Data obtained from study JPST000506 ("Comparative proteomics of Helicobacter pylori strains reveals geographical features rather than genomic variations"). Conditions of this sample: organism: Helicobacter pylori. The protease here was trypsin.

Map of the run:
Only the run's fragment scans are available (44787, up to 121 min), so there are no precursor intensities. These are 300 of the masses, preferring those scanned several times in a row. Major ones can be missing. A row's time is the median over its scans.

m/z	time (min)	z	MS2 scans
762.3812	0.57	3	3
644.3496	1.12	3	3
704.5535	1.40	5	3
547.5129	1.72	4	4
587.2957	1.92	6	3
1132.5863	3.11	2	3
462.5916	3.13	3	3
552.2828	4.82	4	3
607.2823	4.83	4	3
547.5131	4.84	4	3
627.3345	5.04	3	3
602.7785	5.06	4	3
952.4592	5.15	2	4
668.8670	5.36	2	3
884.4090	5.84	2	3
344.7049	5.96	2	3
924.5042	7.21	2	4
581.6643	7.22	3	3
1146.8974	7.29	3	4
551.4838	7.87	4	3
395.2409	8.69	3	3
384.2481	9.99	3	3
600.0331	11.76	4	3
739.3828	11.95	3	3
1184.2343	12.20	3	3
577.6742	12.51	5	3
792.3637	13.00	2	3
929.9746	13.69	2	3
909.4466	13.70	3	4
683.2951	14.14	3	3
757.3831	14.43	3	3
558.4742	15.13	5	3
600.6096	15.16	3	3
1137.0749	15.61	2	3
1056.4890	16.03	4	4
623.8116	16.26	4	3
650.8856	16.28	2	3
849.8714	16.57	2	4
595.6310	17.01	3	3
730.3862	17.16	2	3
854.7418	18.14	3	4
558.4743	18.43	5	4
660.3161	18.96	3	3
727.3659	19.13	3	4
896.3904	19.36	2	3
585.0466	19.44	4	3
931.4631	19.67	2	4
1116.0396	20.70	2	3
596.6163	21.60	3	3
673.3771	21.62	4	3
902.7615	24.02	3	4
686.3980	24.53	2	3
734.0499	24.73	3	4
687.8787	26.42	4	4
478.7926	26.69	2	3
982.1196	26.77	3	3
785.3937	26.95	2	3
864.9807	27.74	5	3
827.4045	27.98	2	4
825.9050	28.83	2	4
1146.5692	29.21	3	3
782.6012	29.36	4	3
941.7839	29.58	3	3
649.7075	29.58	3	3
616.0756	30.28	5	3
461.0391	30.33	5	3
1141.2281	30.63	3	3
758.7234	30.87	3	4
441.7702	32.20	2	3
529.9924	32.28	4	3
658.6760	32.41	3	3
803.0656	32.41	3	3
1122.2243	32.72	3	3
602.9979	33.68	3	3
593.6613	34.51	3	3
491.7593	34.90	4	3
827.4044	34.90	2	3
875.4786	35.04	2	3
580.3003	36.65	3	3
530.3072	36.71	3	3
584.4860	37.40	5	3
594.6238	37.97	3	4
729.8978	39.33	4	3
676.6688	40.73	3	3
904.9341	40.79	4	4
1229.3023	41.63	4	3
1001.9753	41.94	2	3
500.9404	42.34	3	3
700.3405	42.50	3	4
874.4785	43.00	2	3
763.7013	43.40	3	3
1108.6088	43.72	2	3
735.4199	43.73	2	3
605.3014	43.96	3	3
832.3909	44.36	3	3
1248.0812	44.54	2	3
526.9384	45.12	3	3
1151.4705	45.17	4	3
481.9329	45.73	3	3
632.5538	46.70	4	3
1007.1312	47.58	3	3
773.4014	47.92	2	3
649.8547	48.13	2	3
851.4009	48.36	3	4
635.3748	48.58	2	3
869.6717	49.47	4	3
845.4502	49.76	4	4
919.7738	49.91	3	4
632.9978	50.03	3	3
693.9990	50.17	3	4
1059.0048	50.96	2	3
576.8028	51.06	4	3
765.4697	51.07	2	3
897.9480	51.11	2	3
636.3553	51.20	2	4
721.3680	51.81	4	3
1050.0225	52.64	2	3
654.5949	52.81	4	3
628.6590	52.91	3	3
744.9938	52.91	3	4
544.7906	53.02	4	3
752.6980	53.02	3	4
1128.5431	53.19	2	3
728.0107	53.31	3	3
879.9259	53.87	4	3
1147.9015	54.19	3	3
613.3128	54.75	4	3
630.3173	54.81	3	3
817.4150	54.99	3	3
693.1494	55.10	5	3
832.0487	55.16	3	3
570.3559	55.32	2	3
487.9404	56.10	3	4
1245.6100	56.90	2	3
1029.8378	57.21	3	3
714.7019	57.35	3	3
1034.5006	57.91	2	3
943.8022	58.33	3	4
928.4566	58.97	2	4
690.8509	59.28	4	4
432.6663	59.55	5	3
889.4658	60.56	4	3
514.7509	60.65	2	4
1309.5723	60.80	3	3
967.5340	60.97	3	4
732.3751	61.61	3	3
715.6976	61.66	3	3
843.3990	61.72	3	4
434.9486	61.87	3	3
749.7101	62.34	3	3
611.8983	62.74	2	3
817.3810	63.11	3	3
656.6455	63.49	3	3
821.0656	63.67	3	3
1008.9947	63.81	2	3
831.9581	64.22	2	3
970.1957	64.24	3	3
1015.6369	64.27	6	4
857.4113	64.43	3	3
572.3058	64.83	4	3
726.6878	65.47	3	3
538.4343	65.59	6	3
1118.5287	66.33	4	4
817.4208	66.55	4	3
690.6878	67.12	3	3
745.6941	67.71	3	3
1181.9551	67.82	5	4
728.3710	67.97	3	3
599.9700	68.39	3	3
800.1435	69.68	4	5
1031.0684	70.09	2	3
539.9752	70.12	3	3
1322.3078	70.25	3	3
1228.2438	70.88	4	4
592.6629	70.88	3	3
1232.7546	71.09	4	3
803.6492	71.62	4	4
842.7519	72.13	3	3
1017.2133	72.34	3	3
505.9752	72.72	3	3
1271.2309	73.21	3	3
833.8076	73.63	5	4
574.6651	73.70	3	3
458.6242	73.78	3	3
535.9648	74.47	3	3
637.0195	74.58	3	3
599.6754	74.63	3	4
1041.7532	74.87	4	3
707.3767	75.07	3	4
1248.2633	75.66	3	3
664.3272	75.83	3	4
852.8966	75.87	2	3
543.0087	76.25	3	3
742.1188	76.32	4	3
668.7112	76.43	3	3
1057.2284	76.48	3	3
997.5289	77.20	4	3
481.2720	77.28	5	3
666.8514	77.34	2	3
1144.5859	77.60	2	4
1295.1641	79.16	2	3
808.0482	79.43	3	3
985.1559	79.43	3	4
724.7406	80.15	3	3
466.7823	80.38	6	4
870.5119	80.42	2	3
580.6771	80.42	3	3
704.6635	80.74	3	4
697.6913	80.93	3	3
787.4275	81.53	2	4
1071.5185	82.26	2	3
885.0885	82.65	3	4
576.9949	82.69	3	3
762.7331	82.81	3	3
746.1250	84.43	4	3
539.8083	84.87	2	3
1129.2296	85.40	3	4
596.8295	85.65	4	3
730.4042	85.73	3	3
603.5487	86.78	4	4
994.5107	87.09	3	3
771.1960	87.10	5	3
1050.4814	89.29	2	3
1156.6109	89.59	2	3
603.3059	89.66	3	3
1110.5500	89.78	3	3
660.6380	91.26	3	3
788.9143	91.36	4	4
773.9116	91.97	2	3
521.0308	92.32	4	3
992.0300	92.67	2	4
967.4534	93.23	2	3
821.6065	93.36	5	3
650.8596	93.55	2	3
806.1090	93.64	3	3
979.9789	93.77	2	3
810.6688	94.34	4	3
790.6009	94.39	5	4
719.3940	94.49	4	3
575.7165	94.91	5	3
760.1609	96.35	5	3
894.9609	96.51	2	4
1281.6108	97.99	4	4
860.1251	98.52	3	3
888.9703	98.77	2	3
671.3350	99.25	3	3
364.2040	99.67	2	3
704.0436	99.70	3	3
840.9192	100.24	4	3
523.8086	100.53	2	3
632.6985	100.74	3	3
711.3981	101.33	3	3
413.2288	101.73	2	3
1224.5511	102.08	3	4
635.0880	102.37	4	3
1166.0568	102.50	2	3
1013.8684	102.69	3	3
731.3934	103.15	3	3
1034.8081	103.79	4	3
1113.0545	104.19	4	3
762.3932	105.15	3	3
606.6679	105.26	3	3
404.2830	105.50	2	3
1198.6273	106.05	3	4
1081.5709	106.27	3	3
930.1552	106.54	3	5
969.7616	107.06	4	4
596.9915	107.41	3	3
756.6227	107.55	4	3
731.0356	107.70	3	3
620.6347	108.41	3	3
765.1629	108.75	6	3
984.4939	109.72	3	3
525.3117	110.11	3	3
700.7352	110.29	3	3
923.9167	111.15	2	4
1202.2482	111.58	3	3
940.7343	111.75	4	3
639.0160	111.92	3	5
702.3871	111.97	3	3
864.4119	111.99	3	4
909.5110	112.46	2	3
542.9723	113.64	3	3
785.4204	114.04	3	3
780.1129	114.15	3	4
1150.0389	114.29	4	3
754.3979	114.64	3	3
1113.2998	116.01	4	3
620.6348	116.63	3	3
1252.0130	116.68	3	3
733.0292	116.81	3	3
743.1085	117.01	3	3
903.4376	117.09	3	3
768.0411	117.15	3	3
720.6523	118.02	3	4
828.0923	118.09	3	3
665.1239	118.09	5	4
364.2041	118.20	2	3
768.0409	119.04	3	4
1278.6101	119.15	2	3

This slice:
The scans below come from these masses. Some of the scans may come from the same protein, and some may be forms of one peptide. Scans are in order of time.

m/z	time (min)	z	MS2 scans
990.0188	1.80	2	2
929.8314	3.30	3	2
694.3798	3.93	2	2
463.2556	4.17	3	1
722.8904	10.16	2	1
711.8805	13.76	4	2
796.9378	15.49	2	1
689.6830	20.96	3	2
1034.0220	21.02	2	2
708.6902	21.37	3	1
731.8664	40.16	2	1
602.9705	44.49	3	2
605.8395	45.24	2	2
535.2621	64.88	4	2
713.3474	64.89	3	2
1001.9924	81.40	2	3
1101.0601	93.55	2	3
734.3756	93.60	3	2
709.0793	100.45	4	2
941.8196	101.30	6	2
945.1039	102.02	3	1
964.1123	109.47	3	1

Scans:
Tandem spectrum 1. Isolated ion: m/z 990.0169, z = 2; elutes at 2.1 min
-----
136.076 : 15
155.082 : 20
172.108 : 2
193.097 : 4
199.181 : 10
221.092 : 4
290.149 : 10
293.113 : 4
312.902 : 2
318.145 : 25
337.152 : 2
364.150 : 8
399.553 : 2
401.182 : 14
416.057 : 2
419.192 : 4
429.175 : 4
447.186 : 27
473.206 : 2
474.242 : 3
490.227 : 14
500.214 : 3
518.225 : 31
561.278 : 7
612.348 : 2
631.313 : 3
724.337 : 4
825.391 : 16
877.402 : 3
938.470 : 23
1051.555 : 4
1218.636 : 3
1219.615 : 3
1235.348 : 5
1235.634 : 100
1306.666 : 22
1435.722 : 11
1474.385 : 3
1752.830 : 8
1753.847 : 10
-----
Peptide call: LIPGYEAPSILTYSANNR
Match probability: 99%
Peak labels: 136.076 = Imm-Y; 155.082 = int(PG); 193.097 = int(GY-CO); 199.181 = a2; 221.092 = int(GY); 293.113 = int(YE); 318.145 = int(PGY); 364.150 = int(YEA); 447.186 = int(PGYE); 474.242 = y4; 518.225 = int(PGYEA); 561.278 = y5; 724.337 = y6; 825.391 = y7; 938.470 = y8; 1051.555 = y9; 1235.634 = y11; 1306.666 = y12; 1435.722 = y13; 1752.830 = y16; 1753.847 = y16 isotope

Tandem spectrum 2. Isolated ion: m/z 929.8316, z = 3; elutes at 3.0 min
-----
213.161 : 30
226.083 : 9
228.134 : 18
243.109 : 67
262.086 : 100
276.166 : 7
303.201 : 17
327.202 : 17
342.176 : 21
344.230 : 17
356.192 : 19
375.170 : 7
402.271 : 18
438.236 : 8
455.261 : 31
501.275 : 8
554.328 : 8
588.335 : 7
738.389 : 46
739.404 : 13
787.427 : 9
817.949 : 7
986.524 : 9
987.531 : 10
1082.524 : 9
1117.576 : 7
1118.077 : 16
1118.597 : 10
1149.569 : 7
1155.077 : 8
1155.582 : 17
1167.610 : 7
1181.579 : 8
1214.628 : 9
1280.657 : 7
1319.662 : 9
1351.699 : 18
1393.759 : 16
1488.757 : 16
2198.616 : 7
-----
Peptide call: VLNQVGLETFVVHHEVAQAQGEVGVK
Match probability: 90%
Peak labels: 213.161 = b2; 303.201 = y3; 327.202 = b3; 342.176 = int(NQV); 356.192 = int(LNQ); 402.271 = y4; 438.236 = b4-NH3; 455.261 = b4; 554.328 = b5; 588.335 = y6; 787.427 = y8; 986.524 = y10; 987.531 = y10 isotope; 1117.576 = y21 2+; 1118.077 = y21 2+ isotope; 1118.597 = y21 2+ 2nd isotope; 1214.628 = y12; 1351.699 = y13; 1488.757 = y14

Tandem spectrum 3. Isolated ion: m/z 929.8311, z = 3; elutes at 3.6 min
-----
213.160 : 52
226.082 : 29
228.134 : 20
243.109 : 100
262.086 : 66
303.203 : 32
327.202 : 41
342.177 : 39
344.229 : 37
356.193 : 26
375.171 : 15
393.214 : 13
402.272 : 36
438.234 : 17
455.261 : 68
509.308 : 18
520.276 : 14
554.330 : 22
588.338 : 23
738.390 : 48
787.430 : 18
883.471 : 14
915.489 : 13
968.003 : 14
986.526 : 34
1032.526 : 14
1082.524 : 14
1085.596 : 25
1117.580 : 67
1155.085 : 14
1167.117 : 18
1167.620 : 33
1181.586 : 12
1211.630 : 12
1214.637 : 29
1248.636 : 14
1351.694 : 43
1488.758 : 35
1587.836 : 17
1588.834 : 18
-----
Same precursor as scan 2. Shared peaks include scan 2's y4, y6, y8, y10, y12, y13, y14 and y21 2+.
Peptide call: VLNQVGLETFVVHHEVAQAQGEVGVK
Match probability: 99%
Peak labels: 213.160 = b2; 228.134 = int(LN); 243.109 = int(NQ); 303.203 = y3; 327.202 = b3; 342.177 = int(NQV); 356.193 = int(LNQ); 402.272 = y4; 438.234 = b4-NH3; 455.261 = b4; 554.330 = b5; 588.338 = y6; 787.430 = y8; 915.489 = y9; 968.003 = y18 2+; 986.526 = y10; 1032.526 = y19 2+; 1085.596 = y11; 1117.580 = y21 2+; 1167.117 = y22 2+; 1167.620 = y22 2+ isotope; 1214.637 = y12; 1351.694 = y13; 1488.758 = y14; 1587.836 = y15; 1588.834 = y15 isotope

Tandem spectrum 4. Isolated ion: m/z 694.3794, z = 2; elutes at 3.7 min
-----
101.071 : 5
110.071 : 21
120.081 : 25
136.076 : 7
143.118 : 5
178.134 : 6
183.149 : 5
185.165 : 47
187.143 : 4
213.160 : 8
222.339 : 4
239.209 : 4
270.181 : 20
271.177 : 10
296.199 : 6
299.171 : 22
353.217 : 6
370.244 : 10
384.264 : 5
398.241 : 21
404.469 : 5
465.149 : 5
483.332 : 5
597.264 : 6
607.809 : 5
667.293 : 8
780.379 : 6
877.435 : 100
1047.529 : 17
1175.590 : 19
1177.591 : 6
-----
Peptide call: VIGAGLPLAC(cam)FGGR
Match probability: 99%
Peak labels: 120.081 = Imm-F; 185.165 = a2; 213.160 = b2; 270.181 = b3; 299.171 = int(IGAG); 370.244 = a5; 398.241 = b5; 667.293 = y6; 780.379 = y7; 877.435 = y8; 1047.529 = y10; 1175.590 = y12

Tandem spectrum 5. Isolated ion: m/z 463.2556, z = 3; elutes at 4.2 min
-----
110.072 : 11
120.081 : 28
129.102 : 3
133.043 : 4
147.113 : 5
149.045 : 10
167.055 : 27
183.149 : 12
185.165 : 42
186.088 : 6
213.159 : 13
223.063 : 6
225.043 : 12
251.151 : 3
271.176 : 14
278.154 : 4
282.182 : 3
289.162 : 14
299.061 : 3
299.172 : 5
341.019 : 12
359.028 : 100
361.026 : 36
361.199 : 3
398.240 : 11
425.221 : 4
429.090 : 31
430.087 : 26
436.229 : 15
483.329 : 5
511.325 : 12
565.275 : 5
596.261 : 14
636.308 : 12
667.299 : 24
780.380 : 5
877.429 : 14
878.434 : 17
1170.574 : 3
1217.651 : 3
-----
The same neutral mass as scan 4, at another charge and at about the same time. Recurring here: scan 4's b2, b5, y6, y7 and y8.
Peptide call: VIGAGLPLAC(cam)FGGR
Match probability: 99%
Peak labels: 120.081 = Imm-F; 133.043 = Imm-C(cam); 185.165 = a2; 186.088 = int(GAG); 213.159 = b2; 282.182 = int(PLA); 289.162 = y3; 299.172 = int(IGAG); 398.240 = b5; 436.229 = y4; 483.329 = a6; 511.325 = b6; 596.261 = y5; 667.299 = y6; 780.380 = y7; 877.429 = y8

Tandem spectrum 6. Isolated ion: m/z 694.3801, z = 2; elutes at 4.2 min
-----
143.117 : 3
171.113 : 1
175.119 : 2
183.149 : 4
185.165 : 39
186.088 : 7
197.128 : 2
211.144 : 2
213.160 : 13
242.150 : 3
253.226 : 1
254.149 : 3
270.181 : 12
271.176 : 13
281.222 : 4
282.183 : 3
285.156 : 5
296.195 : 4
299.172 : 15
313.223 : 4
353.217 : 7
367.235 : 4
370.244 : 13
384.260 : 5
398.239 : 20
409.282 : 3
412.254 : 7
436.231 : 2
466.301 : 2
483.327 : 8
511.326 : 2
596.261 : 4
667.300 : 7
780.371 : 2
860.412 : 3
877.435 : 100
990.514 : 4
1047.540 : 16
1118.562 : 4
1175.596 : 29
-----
Same neutral mass as scan 5, at another charge and at about the same time. Shared peaks include scan 5's b2, b5, b6, y4, y5, y6 and y8.
Peptide call: VIGAGLPLAC(cam)FGGR
Match probability: 99%
Peak labels: 143.117 = int(IG-CO); 171.113 = int(IG); 175.119 = y1; 183.149 = int(LP-CO); 185.165 = a2; 186.088 = int(GAG); 211.144 = int(LP); 213.160 = b2; 242.150 = int(IGA); 270.181 = b3; 282.183 = int(PLA); 299.172 = int(IGAG); 370.244 = a5; 398.239 = b5; 436.231 = y4; 483.327 = a6; 511.326 = b6; 596.261 = y5; 667.300 = y6; 860.412 = y8-NH3; 877.435 = y8; 990.514 = y9; 1047.540 = y10; 1175.596 = y12

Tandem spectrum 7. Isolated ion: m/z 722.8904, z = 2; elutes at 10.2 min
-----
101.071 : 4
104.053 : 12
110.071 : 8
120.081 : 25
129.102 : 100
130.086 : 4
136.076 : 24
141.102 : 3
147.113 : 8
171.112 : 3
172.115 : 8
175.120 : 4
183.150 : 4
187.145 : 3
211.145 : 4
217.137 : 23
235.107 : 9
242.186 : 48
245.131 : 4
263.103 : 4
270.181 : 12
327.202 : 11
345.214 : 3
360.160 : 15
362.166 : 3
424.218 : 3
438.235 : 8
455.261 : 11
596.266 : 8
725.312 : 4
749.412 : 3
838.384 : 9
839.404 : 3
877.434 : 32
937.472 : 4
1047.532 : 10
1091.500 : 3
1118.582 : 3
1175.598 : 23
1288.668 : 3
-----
Relative to scan 6, the neutral mass is about 57.02 Da heavier. Recurring here: that scan's y1, y5, y8, y10 and y12. Moved by the same mass: scan 6's b2 to 270.181, b3 to 327.202, b5 to 455.261.
Peptide call: (cam)-VIGAGLPLAC(cam)FGGR
Match probability: 85%
Peak labels: 120.081 = Imm-F; 129.102 = a1; 171.112 = int(IG); 175.120 = y1; 183.150 = int(LP-CO); 211.145 = int(LP); 242.186 = a2; 270.181 = b2; 327.202 = b3; 455.261 = b5; 596.266 = y5; 877.434 = y8; 1047.532 = y10; 1118.582 = y11; 1175.598 = y12; 1288.668 = y13

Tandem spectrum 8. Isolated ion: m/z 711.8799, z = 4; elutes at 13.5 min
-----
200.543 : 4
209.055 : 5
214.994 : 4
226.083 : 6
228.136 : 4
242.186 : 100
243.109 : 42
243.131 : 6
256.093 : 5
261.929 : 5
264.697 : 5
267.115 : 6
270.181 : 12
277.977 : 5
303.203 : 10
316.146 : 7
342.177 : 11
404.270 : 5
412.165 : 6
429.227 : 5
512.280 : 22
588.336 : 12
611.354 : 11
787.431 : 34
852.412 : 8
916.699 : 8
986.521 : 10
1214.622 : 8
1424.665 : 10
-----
Peptide call: (cam)-VLNQVGLETFVVHHEVAQAQGEVGVK
Match probability: 35%
Peak labels: 228.136 = int(LN); 242.186 = a2; 243.109 = int(NQ); 243.131 = int(LE); 270.181 = b2; 303.203 = y3; 342.177 = int(NQV); 512.280 = b4; 588.336 = y6; 611.354 = b5; 787.431 = y8; 986.521 = y10; 1214.622 = y12

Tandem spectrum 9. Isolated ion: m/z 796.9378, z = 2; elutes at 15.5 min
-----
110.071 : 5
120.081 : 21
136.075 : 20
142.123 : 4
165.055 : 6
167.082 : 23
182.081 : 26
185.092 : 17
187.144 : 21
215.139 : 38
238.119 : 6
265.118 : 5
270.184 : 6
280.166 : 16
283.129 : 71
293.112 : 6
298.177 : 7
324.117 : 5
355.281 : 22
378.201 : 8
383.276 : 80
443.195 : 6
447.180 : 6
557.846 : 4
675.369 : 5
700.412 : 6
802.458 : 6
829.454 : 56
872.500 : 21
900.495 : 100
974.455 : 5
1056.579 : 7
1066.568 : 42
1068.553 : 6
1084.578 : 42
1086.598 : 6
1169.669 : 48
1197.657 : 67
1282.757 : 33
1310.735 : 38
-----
Peptide call: RLIPGYEAPSILTY
Match probability: 99%
Peak labels: 136.075 = Imm-Y; 167.082 = int(PS-H2O); 182.081 = y1; 185.092 = int(PS); 187.144 = int(LT-CO); 215.139 = int(LT); 265.118 = y2-H2O; 280.166 = int(PSI-H2O); 283.129 = y2; 293.112 = int(YE); 298.177 = int(PSI); 355.281 = a3; 378.201 = y3-H2O; 383.276 = b3; 447.180 = int(PGYE); 675.369 = y6-H2O; 700.412 = b6; 829.454 = b7; 872.500 = a8; 900.495 = b8; 1056.579 = a10; 1066.568 = b10-H2O; 1084.578 = b10; 1169.669 = a11; 1197.657 = b11; 1282.757 = a12; 1310.735 = b12

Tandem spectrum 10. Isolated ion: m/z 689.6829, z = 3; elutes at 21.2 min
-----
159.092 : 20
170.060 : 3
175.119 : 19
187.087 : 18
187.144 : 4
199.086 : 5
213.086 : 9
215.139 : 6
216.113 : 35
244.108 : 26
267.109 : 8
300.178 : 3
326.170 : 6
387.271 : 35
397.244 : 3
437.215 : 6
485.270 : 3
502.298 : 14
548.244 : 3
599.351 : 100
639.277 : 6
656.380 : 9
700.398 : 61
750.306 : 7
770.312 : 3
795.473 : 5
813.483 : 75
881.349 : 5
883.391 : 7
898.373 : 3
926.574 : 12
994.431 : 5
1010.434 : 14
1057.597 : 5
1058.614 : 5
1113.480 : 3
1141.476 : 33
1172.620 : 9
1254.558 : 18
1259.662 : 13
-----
Peptide call: GWQGIEHSDMILTPDLVR
Match probability: 99%
Peak labels: 159.092 = Imm-W; 175.119 = y1; 187.144 = int(LT-CO); 213.086 = int(PD); 215.139 = int(LT); 216.113 = a2; 244.108 = b2; 267.109 = int(EH); 300.178 = y5 2+; 326.170 = int(PDL); 387.271 = y3; 437.215 = int(GIEH); 485.270 = y4-NH3; 502.298 = y4; 599.351 = y5; 700.398 = y6; 795.473 = y7-H2O; 813.483 = y7; 926.574 = y8; 1010.434 = b9; 1057.597 = y9; 1058.614 = y9 isotope; 1113.480 = a10; 1141.476 = b10; 1254.558 = b11; 1259.662 = y11

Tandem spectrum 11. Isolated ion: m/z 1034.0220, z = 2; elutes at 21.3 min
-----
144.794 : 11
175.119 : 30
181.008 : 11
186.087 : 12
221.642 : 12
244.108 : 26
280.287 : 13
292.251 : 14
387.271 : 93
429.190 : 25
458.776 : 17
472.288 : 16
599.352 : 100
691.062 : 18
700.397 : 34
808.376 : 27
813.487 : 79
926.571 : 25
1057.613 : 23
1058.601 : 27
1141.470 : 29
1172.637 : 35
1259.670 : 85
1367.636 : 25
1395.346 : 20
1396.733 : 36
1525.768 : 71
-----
Same neutral mass as scan 10, at another charge and at about the same time. Shared peaks include that scan's y1, y3, y5, y6, y7, y8, y9 and y11.
Peptide call: GWQGIEHSDMILTPDLVR
Match probability: 99%
Peak labels: 175.119 = y1; 186.087 = int(QG); 244.108 = b2; 387.271 = y3; 429.190 = b4; 599.352 = y5; 700.397 = y6; 808.376 = b7; 813.487 = y7; 926.571 = y8; 1057.613 = y9; 1058.601 = y9 isotope; 1141.470 = b10; 1172.637 = y10; 1259.670 = y11; 1367.636 = b12; 1396.733 = y12; 1525.768 = y13

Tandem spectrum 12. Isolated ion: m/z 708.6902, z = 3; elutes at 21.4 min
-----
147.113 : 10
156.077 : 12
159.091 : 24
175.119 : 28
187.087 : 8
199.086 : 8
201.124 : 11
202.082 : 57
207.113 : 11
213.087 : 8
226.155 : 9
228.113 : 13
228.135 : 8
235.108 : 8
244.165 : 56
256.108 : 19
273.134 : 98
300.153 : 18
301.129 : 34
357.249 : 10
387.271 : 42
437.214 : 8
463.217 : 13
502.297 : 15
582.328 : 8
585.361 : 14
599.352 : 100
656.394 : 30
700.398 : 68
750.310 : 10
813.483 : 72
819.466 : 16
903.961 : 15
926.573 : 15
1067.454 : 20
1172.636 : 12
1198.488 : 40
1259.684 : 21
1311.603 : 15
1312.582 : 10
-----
Against scan 11, this peptide measures about 57.02 Da heavier. Shared peaks include scan 11's y1, y3, y5, y6, y7, y8 and y10. Shifted by that mass: that scan's b2 to 301.129, b10 to 1198.488.
Peptide call: (cam)-GWQGIEHSDMILTPDLVR
Match probability: 65%
Peak labels: 159.091 = Imm-W; 175.119 = y1; 213.087 = int(PD); 273.134 = a2; 300.153 = int(GIE); 301.129 = b2; 387.271 = y3; 437.214 = int(GIEH); 502.297 = y4; 582.328 = y5-NH3; 599.352 = y5; 700.398 = y6; 813.483 = y7; 903.961 = y16-NH3 2+; 926.573 = y8; 1067.454 = b9; 1172.636 = y10; 1198.488 = b10

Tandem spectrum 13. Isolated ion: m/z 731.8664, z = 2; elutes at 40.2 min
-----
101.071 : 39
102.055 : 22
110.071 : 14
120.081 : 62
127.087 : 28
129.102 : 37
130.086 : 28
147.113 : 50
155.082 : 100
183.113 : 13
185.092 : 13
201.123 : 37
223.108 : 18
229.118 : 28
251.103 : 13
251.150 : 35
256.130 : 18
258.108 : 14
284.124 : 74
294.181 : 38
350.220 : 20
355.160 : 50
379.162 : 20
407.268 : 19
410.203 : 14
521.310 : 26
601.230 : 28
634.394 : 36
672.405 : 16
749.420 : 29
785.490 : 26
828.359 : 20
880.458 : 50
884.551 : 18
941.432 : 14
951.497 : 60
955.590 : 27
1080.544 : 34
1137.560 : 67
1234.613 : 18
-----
Peptide call: IDPGEAMDINLFK
Match probability: 99%
Peak labels: 102.055 = Imm-E; 120.081 = Imm-F; 127.087 = int(PG-CO); 129.102 = y1-H2O; 130.086 = y1-NH3; 147.113 = y1; 155.082 = int(PG); 201.123 = a2; 229.118 = b2; 258.108 = int(GEA); 284.124 = int(PGE); 294.181 = y2; 355.160 = int(PGEA); 407.268 = y3; 521.310 = y4; 601.230 = int(PGEAMD); 634.394 = y5; 749.420 = y6; 880.458 = y7; 951.497 = y8; 1080.544 = y9; 1137.560 = y10; 1234.613 = y11

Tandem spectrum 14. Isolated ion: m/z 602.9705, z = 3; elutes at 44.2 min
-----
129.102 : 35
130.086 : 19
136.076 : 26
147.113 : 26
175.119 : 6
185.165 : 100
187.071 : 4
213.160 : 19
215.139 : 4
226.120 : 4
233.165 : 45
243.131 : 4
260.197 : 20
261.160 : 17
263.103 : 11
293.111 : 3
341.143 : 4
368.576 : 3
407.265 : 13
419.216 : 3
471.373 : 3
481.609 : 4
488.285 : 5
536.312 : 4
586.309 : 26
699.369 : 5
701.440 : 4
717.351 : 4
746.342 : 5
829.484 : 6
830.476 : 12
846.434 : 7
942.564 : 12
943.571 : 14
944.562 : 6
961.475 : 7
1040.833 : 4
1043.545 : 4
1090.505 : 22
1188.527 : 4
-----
Peptide call: VIFDNKEDFYEFLK
Match probability: 99%
Peak labels: 129.102 = y1-H2O; 130.086 = y1-NH3; 136.076 = Imm-Y; 147.113 = y1; 185.165 = a2; 213.160 = b2; 233.165 = int(IF-CO); 260.197 = y2; 261.160 = int(IF); 263.103 = int(FD); 293.111 = int(YE); 407.265 = y3; 536.312 = y4; 699.369 = y5; 846.434 = b7; 961.475 = b8; 1090.505 = y8

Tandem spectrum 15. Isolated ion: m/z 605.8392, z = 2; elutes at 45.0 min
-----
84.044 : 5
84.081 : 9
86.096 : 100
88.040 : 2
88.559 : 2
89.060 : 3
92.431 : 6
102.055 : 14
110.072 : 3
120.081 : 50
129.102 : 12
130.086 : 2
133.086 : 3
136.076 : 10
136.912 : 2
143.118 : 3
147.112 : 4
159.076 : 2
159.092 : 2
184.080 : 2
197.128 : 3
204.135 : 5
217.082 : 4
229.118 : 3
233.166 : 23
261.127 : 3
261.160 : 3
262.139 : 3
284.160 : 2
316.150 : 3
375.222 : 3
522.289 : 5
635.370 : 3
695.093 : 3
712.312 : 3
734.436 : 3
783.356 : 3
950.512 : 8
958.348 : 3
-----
Peptide call: LFSEVLFLDK
Match probability: 99%
Peak labels: 84.044 = Imm-E-H2O; 84.081 = Imm-K-NH3; 86.096 = Imm-L/I; 88.040 = Imm-D; 102.055 = Imm-E; 120.081 = Imm-F; 129.102 = y1-H2O; 130.086 = y1-NH3; 147.112 = y1; 217.082 = int(SE); 229.118 = int(EV); 233.166 = a2; 261.160 = b2; 262.139 = y2; 316.150 = int(SEV); 375.222 = y3; 522.289 = y4; 635.370 = y5; 734.436 = y6; 950.512 = y8

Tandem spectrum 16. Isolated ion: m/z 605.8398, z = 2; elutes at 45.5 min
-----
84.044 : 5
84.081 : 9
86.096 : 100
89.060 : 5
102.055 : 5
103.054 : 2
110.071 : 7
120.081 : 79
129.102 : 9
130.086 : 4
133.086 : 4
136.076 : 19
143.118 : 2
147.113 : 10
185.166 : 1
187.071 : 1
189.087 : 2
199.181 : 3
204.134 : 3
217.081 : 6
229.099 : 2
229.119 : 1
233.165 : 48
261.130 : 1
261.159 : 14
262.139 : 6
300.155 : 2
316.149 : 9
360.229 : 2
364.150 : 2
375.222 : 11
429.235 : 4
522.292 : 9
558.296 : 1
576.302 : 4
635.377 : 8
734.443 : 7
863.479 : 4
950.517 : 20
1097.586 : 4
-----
The same precursor as scan 15. The peaks in common include that scan's b2, y1, y2, y3, y4, y5, y6 and y8.
Peptide call: LFSEVLFLDK
Match probability: 99%
Peak labels: 84.044 = Imm-E-H2O; 84.081 = Imm-K-NH3; 86.096 = Imm-L/I; 102.055 = Imm-E; 120.081 = Imm-F; 129.102 = y1-H2O; 130.086 = y1-NH3; 147.113 = y1; 189.087 = int(SE-CO); 217.081 = int(SE); 229.119 = int(EV); 233.165 = a2; 261.159 = b2; 262.139 = y2; 316.149 = int(SEV); 360.229 = int(VLF); 364.150 = int(FSE); 375.222 = y3; 429.235 = int(SEVL); 522.292 = y4; 558.296 = b5-H2O; 576.302 = b5; 635.377 = y5; 734.443 = y6; 863.479 = y7; 950.517 = y8; 1097.586 = y9

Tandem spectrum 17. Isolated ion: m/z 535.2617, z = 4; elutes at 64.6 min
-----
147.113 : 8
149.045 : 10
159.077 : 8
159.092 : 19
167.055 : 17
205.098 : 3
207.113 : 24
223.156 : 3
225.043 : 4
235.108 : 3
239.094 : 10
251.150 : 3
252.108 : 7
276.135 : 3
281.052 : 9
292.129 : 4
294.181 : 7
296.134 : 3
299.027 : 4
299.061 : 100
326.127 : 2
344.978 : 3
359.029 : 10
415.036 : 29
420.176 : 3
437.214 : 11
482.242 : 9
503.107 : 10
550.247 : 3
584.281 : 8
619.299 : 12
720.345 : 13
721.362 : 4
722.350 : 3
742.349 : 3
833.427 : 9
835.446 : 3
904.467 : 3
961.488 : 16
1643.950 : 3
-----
Peptide call: GTWNHIAYSFGALTHGMFK
Match probability: 99%
Peak labels: 147.113 = y1; 159.077 = b2; 159.092 = Imm-W; 276.135 = int(FGA); 292.129 = int(SFG); 294.181 = y2; 296.134 = int(THG); 326.127 = int(HGM); 482.242 = y4; 619.299 = y5; 720.345 = y6; 833.427 = y7; 904.467 = y8; 961.488 = y9

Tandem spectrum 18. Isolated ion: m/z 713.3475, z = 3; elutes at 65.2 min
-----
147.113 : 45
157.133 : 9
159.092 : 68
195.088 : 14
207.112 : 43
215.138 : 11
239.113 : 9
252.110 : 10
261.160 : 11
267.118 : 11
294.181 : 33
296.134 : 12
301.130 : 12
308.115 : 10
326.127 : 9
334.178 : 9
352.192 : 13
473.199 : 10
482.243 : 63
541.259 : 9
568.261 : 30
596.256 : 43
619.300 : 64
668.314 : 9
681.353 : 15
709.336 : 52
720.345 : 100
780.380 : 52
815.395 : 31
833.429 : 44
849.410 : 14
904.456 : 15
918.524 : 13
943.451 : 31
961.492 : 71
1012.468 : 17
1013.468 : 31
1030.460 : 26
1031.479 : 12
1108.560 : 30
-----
The same neutral mass as scan 17, at another charge. Recurring here: scan 17's y1, y2, y4, y5, y6, y7, y8 and y9.
Peptide call: GTWNHIAYSFGALTHGMFK
Match probability: 99%
Peak labels: 147.113 = y1; 159.092 = Imm-W; 195.088 = int(HG); 215.138 = int(LT); 239.113 = int(TH); 252.110 = int(NH); 294.181 = y2; 296.134 = int(THG); 301.130 = int(WN); 326.127 = int(HGM); 352.192 = int(LTH); 473.199 = int(HGMF); 482.243 = y4; 568.261 = a5; 596.256 = b5; 619.300 = y5; 681.353 = a6; 709.336 = b6; 720.345 = y6; 780.380 = b7; 833.429 = y7; 904.456 = y8; 943.451 = b8; 961.492 = y9; 1012.468 = b9-H2O; 1030.460 = b9; 1031.479 = b9 isotope; 1108.560 = y10

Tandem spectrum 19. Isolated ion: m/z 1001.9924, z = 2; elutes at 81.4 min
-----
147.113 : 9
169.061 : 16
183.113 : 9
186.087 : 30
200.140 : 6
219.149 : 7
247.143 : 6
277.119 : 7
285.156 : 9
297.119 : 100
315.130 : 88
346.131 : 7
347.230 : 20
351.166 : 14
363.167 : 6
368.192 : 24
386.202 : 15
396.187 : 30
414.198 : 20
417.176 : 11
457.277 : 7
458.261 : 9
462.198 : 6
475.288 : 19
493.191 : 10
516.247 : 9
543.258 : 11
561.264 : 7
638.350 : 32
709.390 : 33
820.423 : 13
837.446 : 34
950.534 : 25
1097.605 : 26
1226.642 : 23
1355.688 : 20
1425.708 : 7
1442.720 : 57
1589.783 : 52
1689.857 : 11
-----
Peptide call: EGQVFSEEFIQAYQSLK
Match probability: 99%
Peak labels: 147.113 = y1; 169.061 = b2-H2O; 186.087 = int(GQ); 219.149 = int(VF-CO); 247.143 = int(VF); 277.119 = int(EF); 285.156 = int(GQV); 297.119 = b3-H2O; 315.130 = b3; 347.230 = y3; 363.167 = int(QAY); 386.202 = a4; 396.187 = b4-H2O; 414.198 = b4; 457.277 = y4-H2O; 458.261 = y4-NH3; 475.288 = y4; 493.191 = int(FSEE); 543.258 = b5-H2O; 561.264 = b5; 638.350 = y5; 709.390 = y6; 820.423 = y7-NH3; 837.446 = y7; 950.534 = y8; 1097.605 = y9; 1226.642 = y10; 1355.688 = y11; 1442.720 = y12; 1589.783 = y13

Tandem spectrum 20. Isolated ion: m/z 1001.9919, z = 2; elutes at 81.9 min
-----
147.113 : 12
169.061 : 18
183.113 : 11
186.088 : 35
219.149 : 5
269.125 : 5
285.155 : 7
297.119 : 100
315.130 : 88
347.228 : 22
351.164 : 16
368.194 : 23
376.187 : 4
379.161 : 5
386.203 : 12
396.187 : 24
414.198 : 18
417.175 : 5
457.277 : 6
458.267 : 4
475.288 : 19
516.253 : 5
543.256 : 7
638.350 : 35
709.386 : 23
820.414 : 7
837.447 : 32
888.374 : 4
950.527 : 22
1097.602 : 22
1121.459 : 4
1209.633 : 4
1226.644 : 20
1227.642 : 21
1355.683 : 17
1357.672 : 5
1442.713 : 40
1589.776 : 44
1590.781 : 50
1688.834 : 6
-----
The same precursor as scan 19. The peaks in common include that scan's y6, y7, y8, y9, y10, y11, y12 and y13.
Peptide call: EGQVFSEEFIQAYQSLK
Match probability: 99%
Peak labels: 147.113 = y1; 169.061 = b2-H2O; 186.088 = int(GQ); 285.155 = int(GQV); 297.119 = b3-H2O; 315.130 = b3; 347.228 = y3; 379.161 = int(YQS); 386.203 = a4; 396.187 = b4-H2O; 414.198 = b4; 457.277 = y4-H2O; 458.267 = y4-NH3; 475.288 = y4; 543.256 = b5-H2O; 638.350 = y5; 709.386 = y6; 820.414 = y7-NH3; 837.447 = y7; 888.374 = b8-H2O; 950.527 = y8; 1097.602 = y9; 1226.644 = y10; 1227.642 = y10 isotope; 1355.683 = y11; 1442.713 = y12; 1589.776 = y13; 1590.781 = y13 isotope; 1688.834 = y14

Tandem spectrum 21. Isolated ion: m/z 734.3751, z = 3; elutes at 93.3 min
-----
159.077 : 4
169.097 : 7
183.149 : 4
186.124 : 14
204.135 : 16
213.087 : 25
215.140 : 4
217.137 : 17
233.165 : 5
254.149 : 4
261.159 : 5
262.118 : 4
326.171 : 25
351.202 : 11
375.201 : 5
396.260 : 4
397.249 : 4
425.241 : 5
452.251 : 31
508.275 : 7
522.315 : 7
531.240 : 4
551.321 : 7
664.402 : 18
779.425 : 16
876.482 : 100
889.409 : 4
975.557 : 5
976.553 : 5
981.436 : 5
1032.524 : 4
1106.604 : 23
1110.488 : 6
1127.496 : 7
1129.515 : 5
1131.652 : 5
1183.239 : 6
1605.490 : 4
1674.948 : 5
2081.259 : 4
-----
Peptide call: ASLSGSQEFYGVVPDLVTFGK
Match probability: 99%
Peak labels: 159.077 = b2; 186.124 = y2-H2O; 204.135 = y2; 213.087 = int(PD); 254.149 = b3-H2O; 326.171 = int(PDL); 351.202 = y3; 425.241 = int(VPDL); 452.251 = y4; 551.321 = y5; 664.402 = y6; 779.425 = y7; 876.482 = y8; 889.409 = b9-H2O; 975.557 = y9; 976.553 = y9 isotope; 1110.488 = b11-NH3; 1127.496 = b11; 1131.652 = y11

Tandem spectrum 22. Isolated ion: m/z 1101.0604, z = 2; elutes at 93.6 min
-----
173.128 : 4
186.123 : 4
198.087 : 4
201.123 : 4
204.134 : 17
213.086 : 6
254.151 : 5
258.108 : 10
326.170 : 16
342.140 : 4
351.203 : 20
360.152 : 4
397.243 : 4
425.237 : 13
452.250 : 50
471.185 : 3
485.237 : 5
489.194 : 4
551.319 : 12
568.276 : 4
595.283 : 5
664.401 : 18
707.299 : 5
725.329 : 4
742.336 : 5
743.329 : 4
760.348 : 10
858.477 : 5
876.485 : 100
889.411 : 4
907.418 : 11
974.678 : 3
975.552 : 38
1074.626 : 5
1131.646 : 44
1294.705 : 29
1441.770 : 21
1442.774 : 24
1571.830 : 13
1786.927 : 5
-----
The same neutral mass as scan 21, at another charge and at about the same time. Shared peaks include that scan's y2, y3, y4, y5, y6, y8, y9 and y11.
Peptide call: ASLSGSQEFYGVVPDLVTFGK
Match probability: 99%
Peak labels: 173.128 = int(SL-CO); 186.123 = y2-H2O; 201.123 = int(SL); 204.134 = y2; 213.086 = int(PD); 254.151 = b3-H2O; 258.108 = int(QE); 326.170 = int(PDL); 351.203 = y3; 360.152 = int(SGSQ); 425.237 = int(VPDL); 452.250 = y4; 485.237 = b6-H2O; 551.319 = y5; 664.401 = y6; 742.336 = b8-H2O; 743.329 = b8-NH3; 760.348 = b8; 858.477 = y8-H2O; 876.485 = y8; 889.411 = b9-H2O; 907.418 = b9; 975.552 = y9; 1074.626 = y10; 1131.646 = y11; 1294.705 = y12; 1441.770 = y13; 1442.774 = y13 isotope

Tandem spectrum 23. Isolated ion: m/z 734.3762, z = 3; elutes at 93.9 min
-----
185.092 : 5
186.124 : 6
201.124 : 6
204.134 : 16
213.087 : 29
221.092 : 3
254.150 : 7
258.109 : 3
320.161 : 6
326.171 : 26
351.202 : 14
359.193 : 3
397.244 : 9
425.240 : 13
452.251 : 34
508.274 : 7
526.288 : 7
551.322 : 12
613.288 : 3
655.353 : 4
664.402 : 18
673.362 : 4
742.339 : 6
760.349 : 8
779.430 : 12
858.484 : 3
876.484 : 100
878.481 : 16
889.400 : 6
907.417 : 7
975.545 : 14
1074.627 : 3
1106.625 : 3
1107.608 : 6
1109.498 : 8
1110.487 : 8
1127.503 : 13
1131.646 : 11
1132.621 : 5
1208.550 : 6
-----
The same neutral mass as scan 22, in a different charge state and at about the same time. The peaks in common include scan 22's y3, y4, y5, y6, y8, y9, y10 and y11.
Peptide call: ASLSGSQEFYGVVPDLVTFGK
Match probability: 99%
Peak labels: 185.092 = int(PD-CO); 186.124 = y2-H2O; 201.124 = int(SL); 204.134 = y2; 213.087 = int(PD); 221.092 = int(YG); 254.150 = b3-H2O; 258.109 = int(QE); 320.161 = int(YGV); 326.171 = int(PDL); 351.202 = y3; 359.193 = b4; 425.240 = int(VPDL); 452.251 = y4; 526.288 = int(PDLVT); 551.322 = y5; 664.402 = y6; 673.362 = int(PDLVTF); 742.339 = b8-H2O; 760.349 = b8; 779.430 = y7; 876.484 = y8; 889.400 = b9-H2O; 907.417 = b9; 975.545 = y9; 1074.627 = y10; 1109.498 = b11-H2O; 1110.487 = b11-H2O isotope; 1127.503 = b11; 1131.646 = y11; 1208.550 = b12-H2O

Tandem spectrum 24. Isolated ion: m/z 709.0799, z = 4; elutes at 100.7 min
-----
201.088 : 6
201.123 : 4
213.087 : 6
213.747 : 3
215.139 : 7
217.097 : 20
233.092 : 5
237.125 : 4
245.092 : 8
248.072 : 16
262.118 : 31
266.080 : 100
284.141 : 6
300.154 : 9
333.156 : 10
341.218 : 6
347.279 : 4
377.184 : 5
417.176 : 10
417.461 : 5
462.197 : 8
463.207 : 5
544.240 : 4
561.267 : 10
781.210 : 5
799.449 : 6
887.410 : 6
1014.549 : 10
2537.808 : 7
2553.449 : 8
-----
Peptide call: FNAEVFPWESKPHPFEFITTYSC(cam)
Match probability: 60%
Peak labels: 201.088 = int(AE); 215.139 = int(IT); 245.092 = b2-NH3; 248.072 = y2-H2O; 262.118 = b2; 266.080 = y2; 284.141 = int(PW); 300.154 = int(AEV); 333.156 = b3; 462.197 = b4; 463.207 = b4 isotope; 544.240 = b5-NH3; 561.267 = b5

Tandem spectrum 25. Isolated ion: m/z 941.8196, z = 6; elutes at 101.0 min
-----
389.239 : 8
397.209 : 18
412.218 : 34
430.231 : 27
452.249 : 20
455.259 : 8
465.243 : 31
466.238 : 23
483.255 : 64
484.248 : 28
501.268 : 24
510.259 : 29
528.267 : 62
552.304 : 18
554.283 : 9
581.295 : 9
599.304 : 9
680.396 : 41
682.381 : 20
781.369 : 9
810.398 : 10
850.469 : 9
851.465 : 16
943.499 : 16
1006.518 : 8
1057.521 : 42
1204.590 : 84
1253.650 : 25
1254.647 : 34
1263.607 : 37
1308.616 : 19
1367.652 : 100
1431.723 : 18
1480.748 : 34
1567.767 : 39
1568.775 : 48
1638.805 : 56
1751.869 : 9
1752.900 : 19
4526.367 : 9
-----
Peptide call: no peptide assigned

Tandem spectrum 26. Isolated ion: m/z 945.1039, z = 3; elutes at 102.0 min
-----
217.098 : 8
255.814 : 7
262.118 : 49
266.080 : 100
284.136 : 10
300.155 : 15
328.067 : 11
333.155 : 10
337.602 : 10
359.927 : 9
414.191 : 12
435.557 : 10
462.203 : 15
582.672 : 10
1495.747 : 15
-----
Peptide call: FNAEVFPWESKPHPFEFITTYSC(cam)
Match probability: 60%
Peak labels: 262.118 = b2; 266.080 = y2; 284.136 = int(PW); 300.155 = int(AEV); 333.155 = b3; 414.191 = int(NAEV); 462.203 = b4

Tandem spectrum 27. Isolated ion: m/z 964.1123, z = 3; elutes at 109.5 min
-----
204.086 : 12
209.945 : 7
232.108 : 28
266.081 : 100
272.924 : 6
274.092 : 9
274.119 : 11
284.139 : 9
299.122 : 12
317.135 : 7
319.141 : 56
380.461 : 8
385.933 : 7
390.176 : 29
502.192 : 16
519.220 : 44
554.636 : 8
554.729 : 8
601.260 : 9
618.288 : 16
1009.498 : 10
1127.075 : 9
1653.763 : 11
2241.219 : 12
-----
Peptide call: (cam)-FNAEVFPWESKPHPFEFITTYSC(cam)
Match probability: 40%
Peak labels: 266.081 = y2; 284.139 = int(PW); 319.141 = b2; 390.176 = b3; 502.192 = b4-NH3; 519.220 = b4; 601.260 = b5-NH3; 618.288 = b5

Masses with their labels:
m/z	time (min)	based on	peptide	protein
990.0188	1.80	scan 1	LIPGYEAPSILTYSANNR	glnA
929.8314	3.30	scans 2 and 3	VLNQVGLETFVVHHEVAQAQGEVGVK	glnA
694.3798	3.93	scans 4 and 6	VIGAGLPLAC(cam)FGGR	hemL
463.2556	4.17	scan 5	VIGAGLPLAC(cam)FGGR	hemL
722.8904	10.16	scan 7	(cam)-VIGAGLPLAC(cam)FGGR	hemL
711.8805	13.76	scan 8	(cam)-VLNQVGLETFVVHHEVAQAQGEVGVK (only a guess)	glnA, if the peptide is right
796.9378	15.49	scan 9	RLIPGYEAPSILTY	glnA
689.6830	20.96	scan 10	GWQGIEHSDMILTPDLVR	glnA
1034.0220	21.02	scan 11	GWQGIEHSDMILTPDLVR	glnA
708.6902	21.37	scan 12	(cam)-GWQGIEHSDMILTPDLVR (uncertain)	glnA, if the peptide is right
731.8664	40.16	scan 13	IDPGEAMDINLFK	glnA
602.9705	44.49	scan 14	VIFDNKEDFYEFLK	Uncharacterized protein (A0A6F8EWI3)
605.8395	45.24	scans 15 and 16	LFSEVLFLDK	Uncharacterized protein (A0A6F8EWI3)
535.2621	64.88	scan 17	GTWNHIAYSFGALTHGMFK	a variant or close relative of glnA
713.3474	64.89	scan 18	GTWNHIAYSFGALTHGMFK	a variant or close relative of glnA
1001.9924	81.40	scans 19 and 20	EGQVFSEEFIQAYQSLK	a variant or close relative of glnA
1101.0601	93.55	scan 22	ASLSGSQEFYGVVPDLVTFGK	hemL
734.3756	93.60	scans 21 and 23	ASLSGSQEFYGVVPDLVTFGK	hemL
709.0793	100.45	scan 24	FNAEVFPWESKPHPFEFITTYSC(cam) (uncertain)	glnA, if the peptide is right
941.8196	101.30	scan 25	not assigned	-
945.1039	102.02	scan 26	FNAEVFPWESKPHPFEFITTYSC(cam) (uncertain)	glnA, if the peptide is right
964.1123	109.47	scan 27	(cam)-FNAEVFPWESKPHPFEFITTYSC(cam) (only a guess)	glnA, if the peptide is right

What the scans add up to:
- Scans 1, 2, 3, 9, 10, 11, 13, 17, 18, 19 and 20: 7 peptides of Glutamine synthetase (glnA, P94845) or of its close relatives. Scans 8, 12, 24, 26 and 27 may belong here too.
- Scans 4, 5, 6, 7, 21, 22 and 23: 2 peptides of Glutamate-1-semialdehyde 2,1-aminomutase (hemL, Q9ZMD0). These scans cover residues 245-279 of its 430 residues.
- Scans 14, 15 and 16: 2 peptides of Uncharacterized protein (A0A6F8EWI3). These scans cover residues 32-41 and 148-161 of its 203 residues.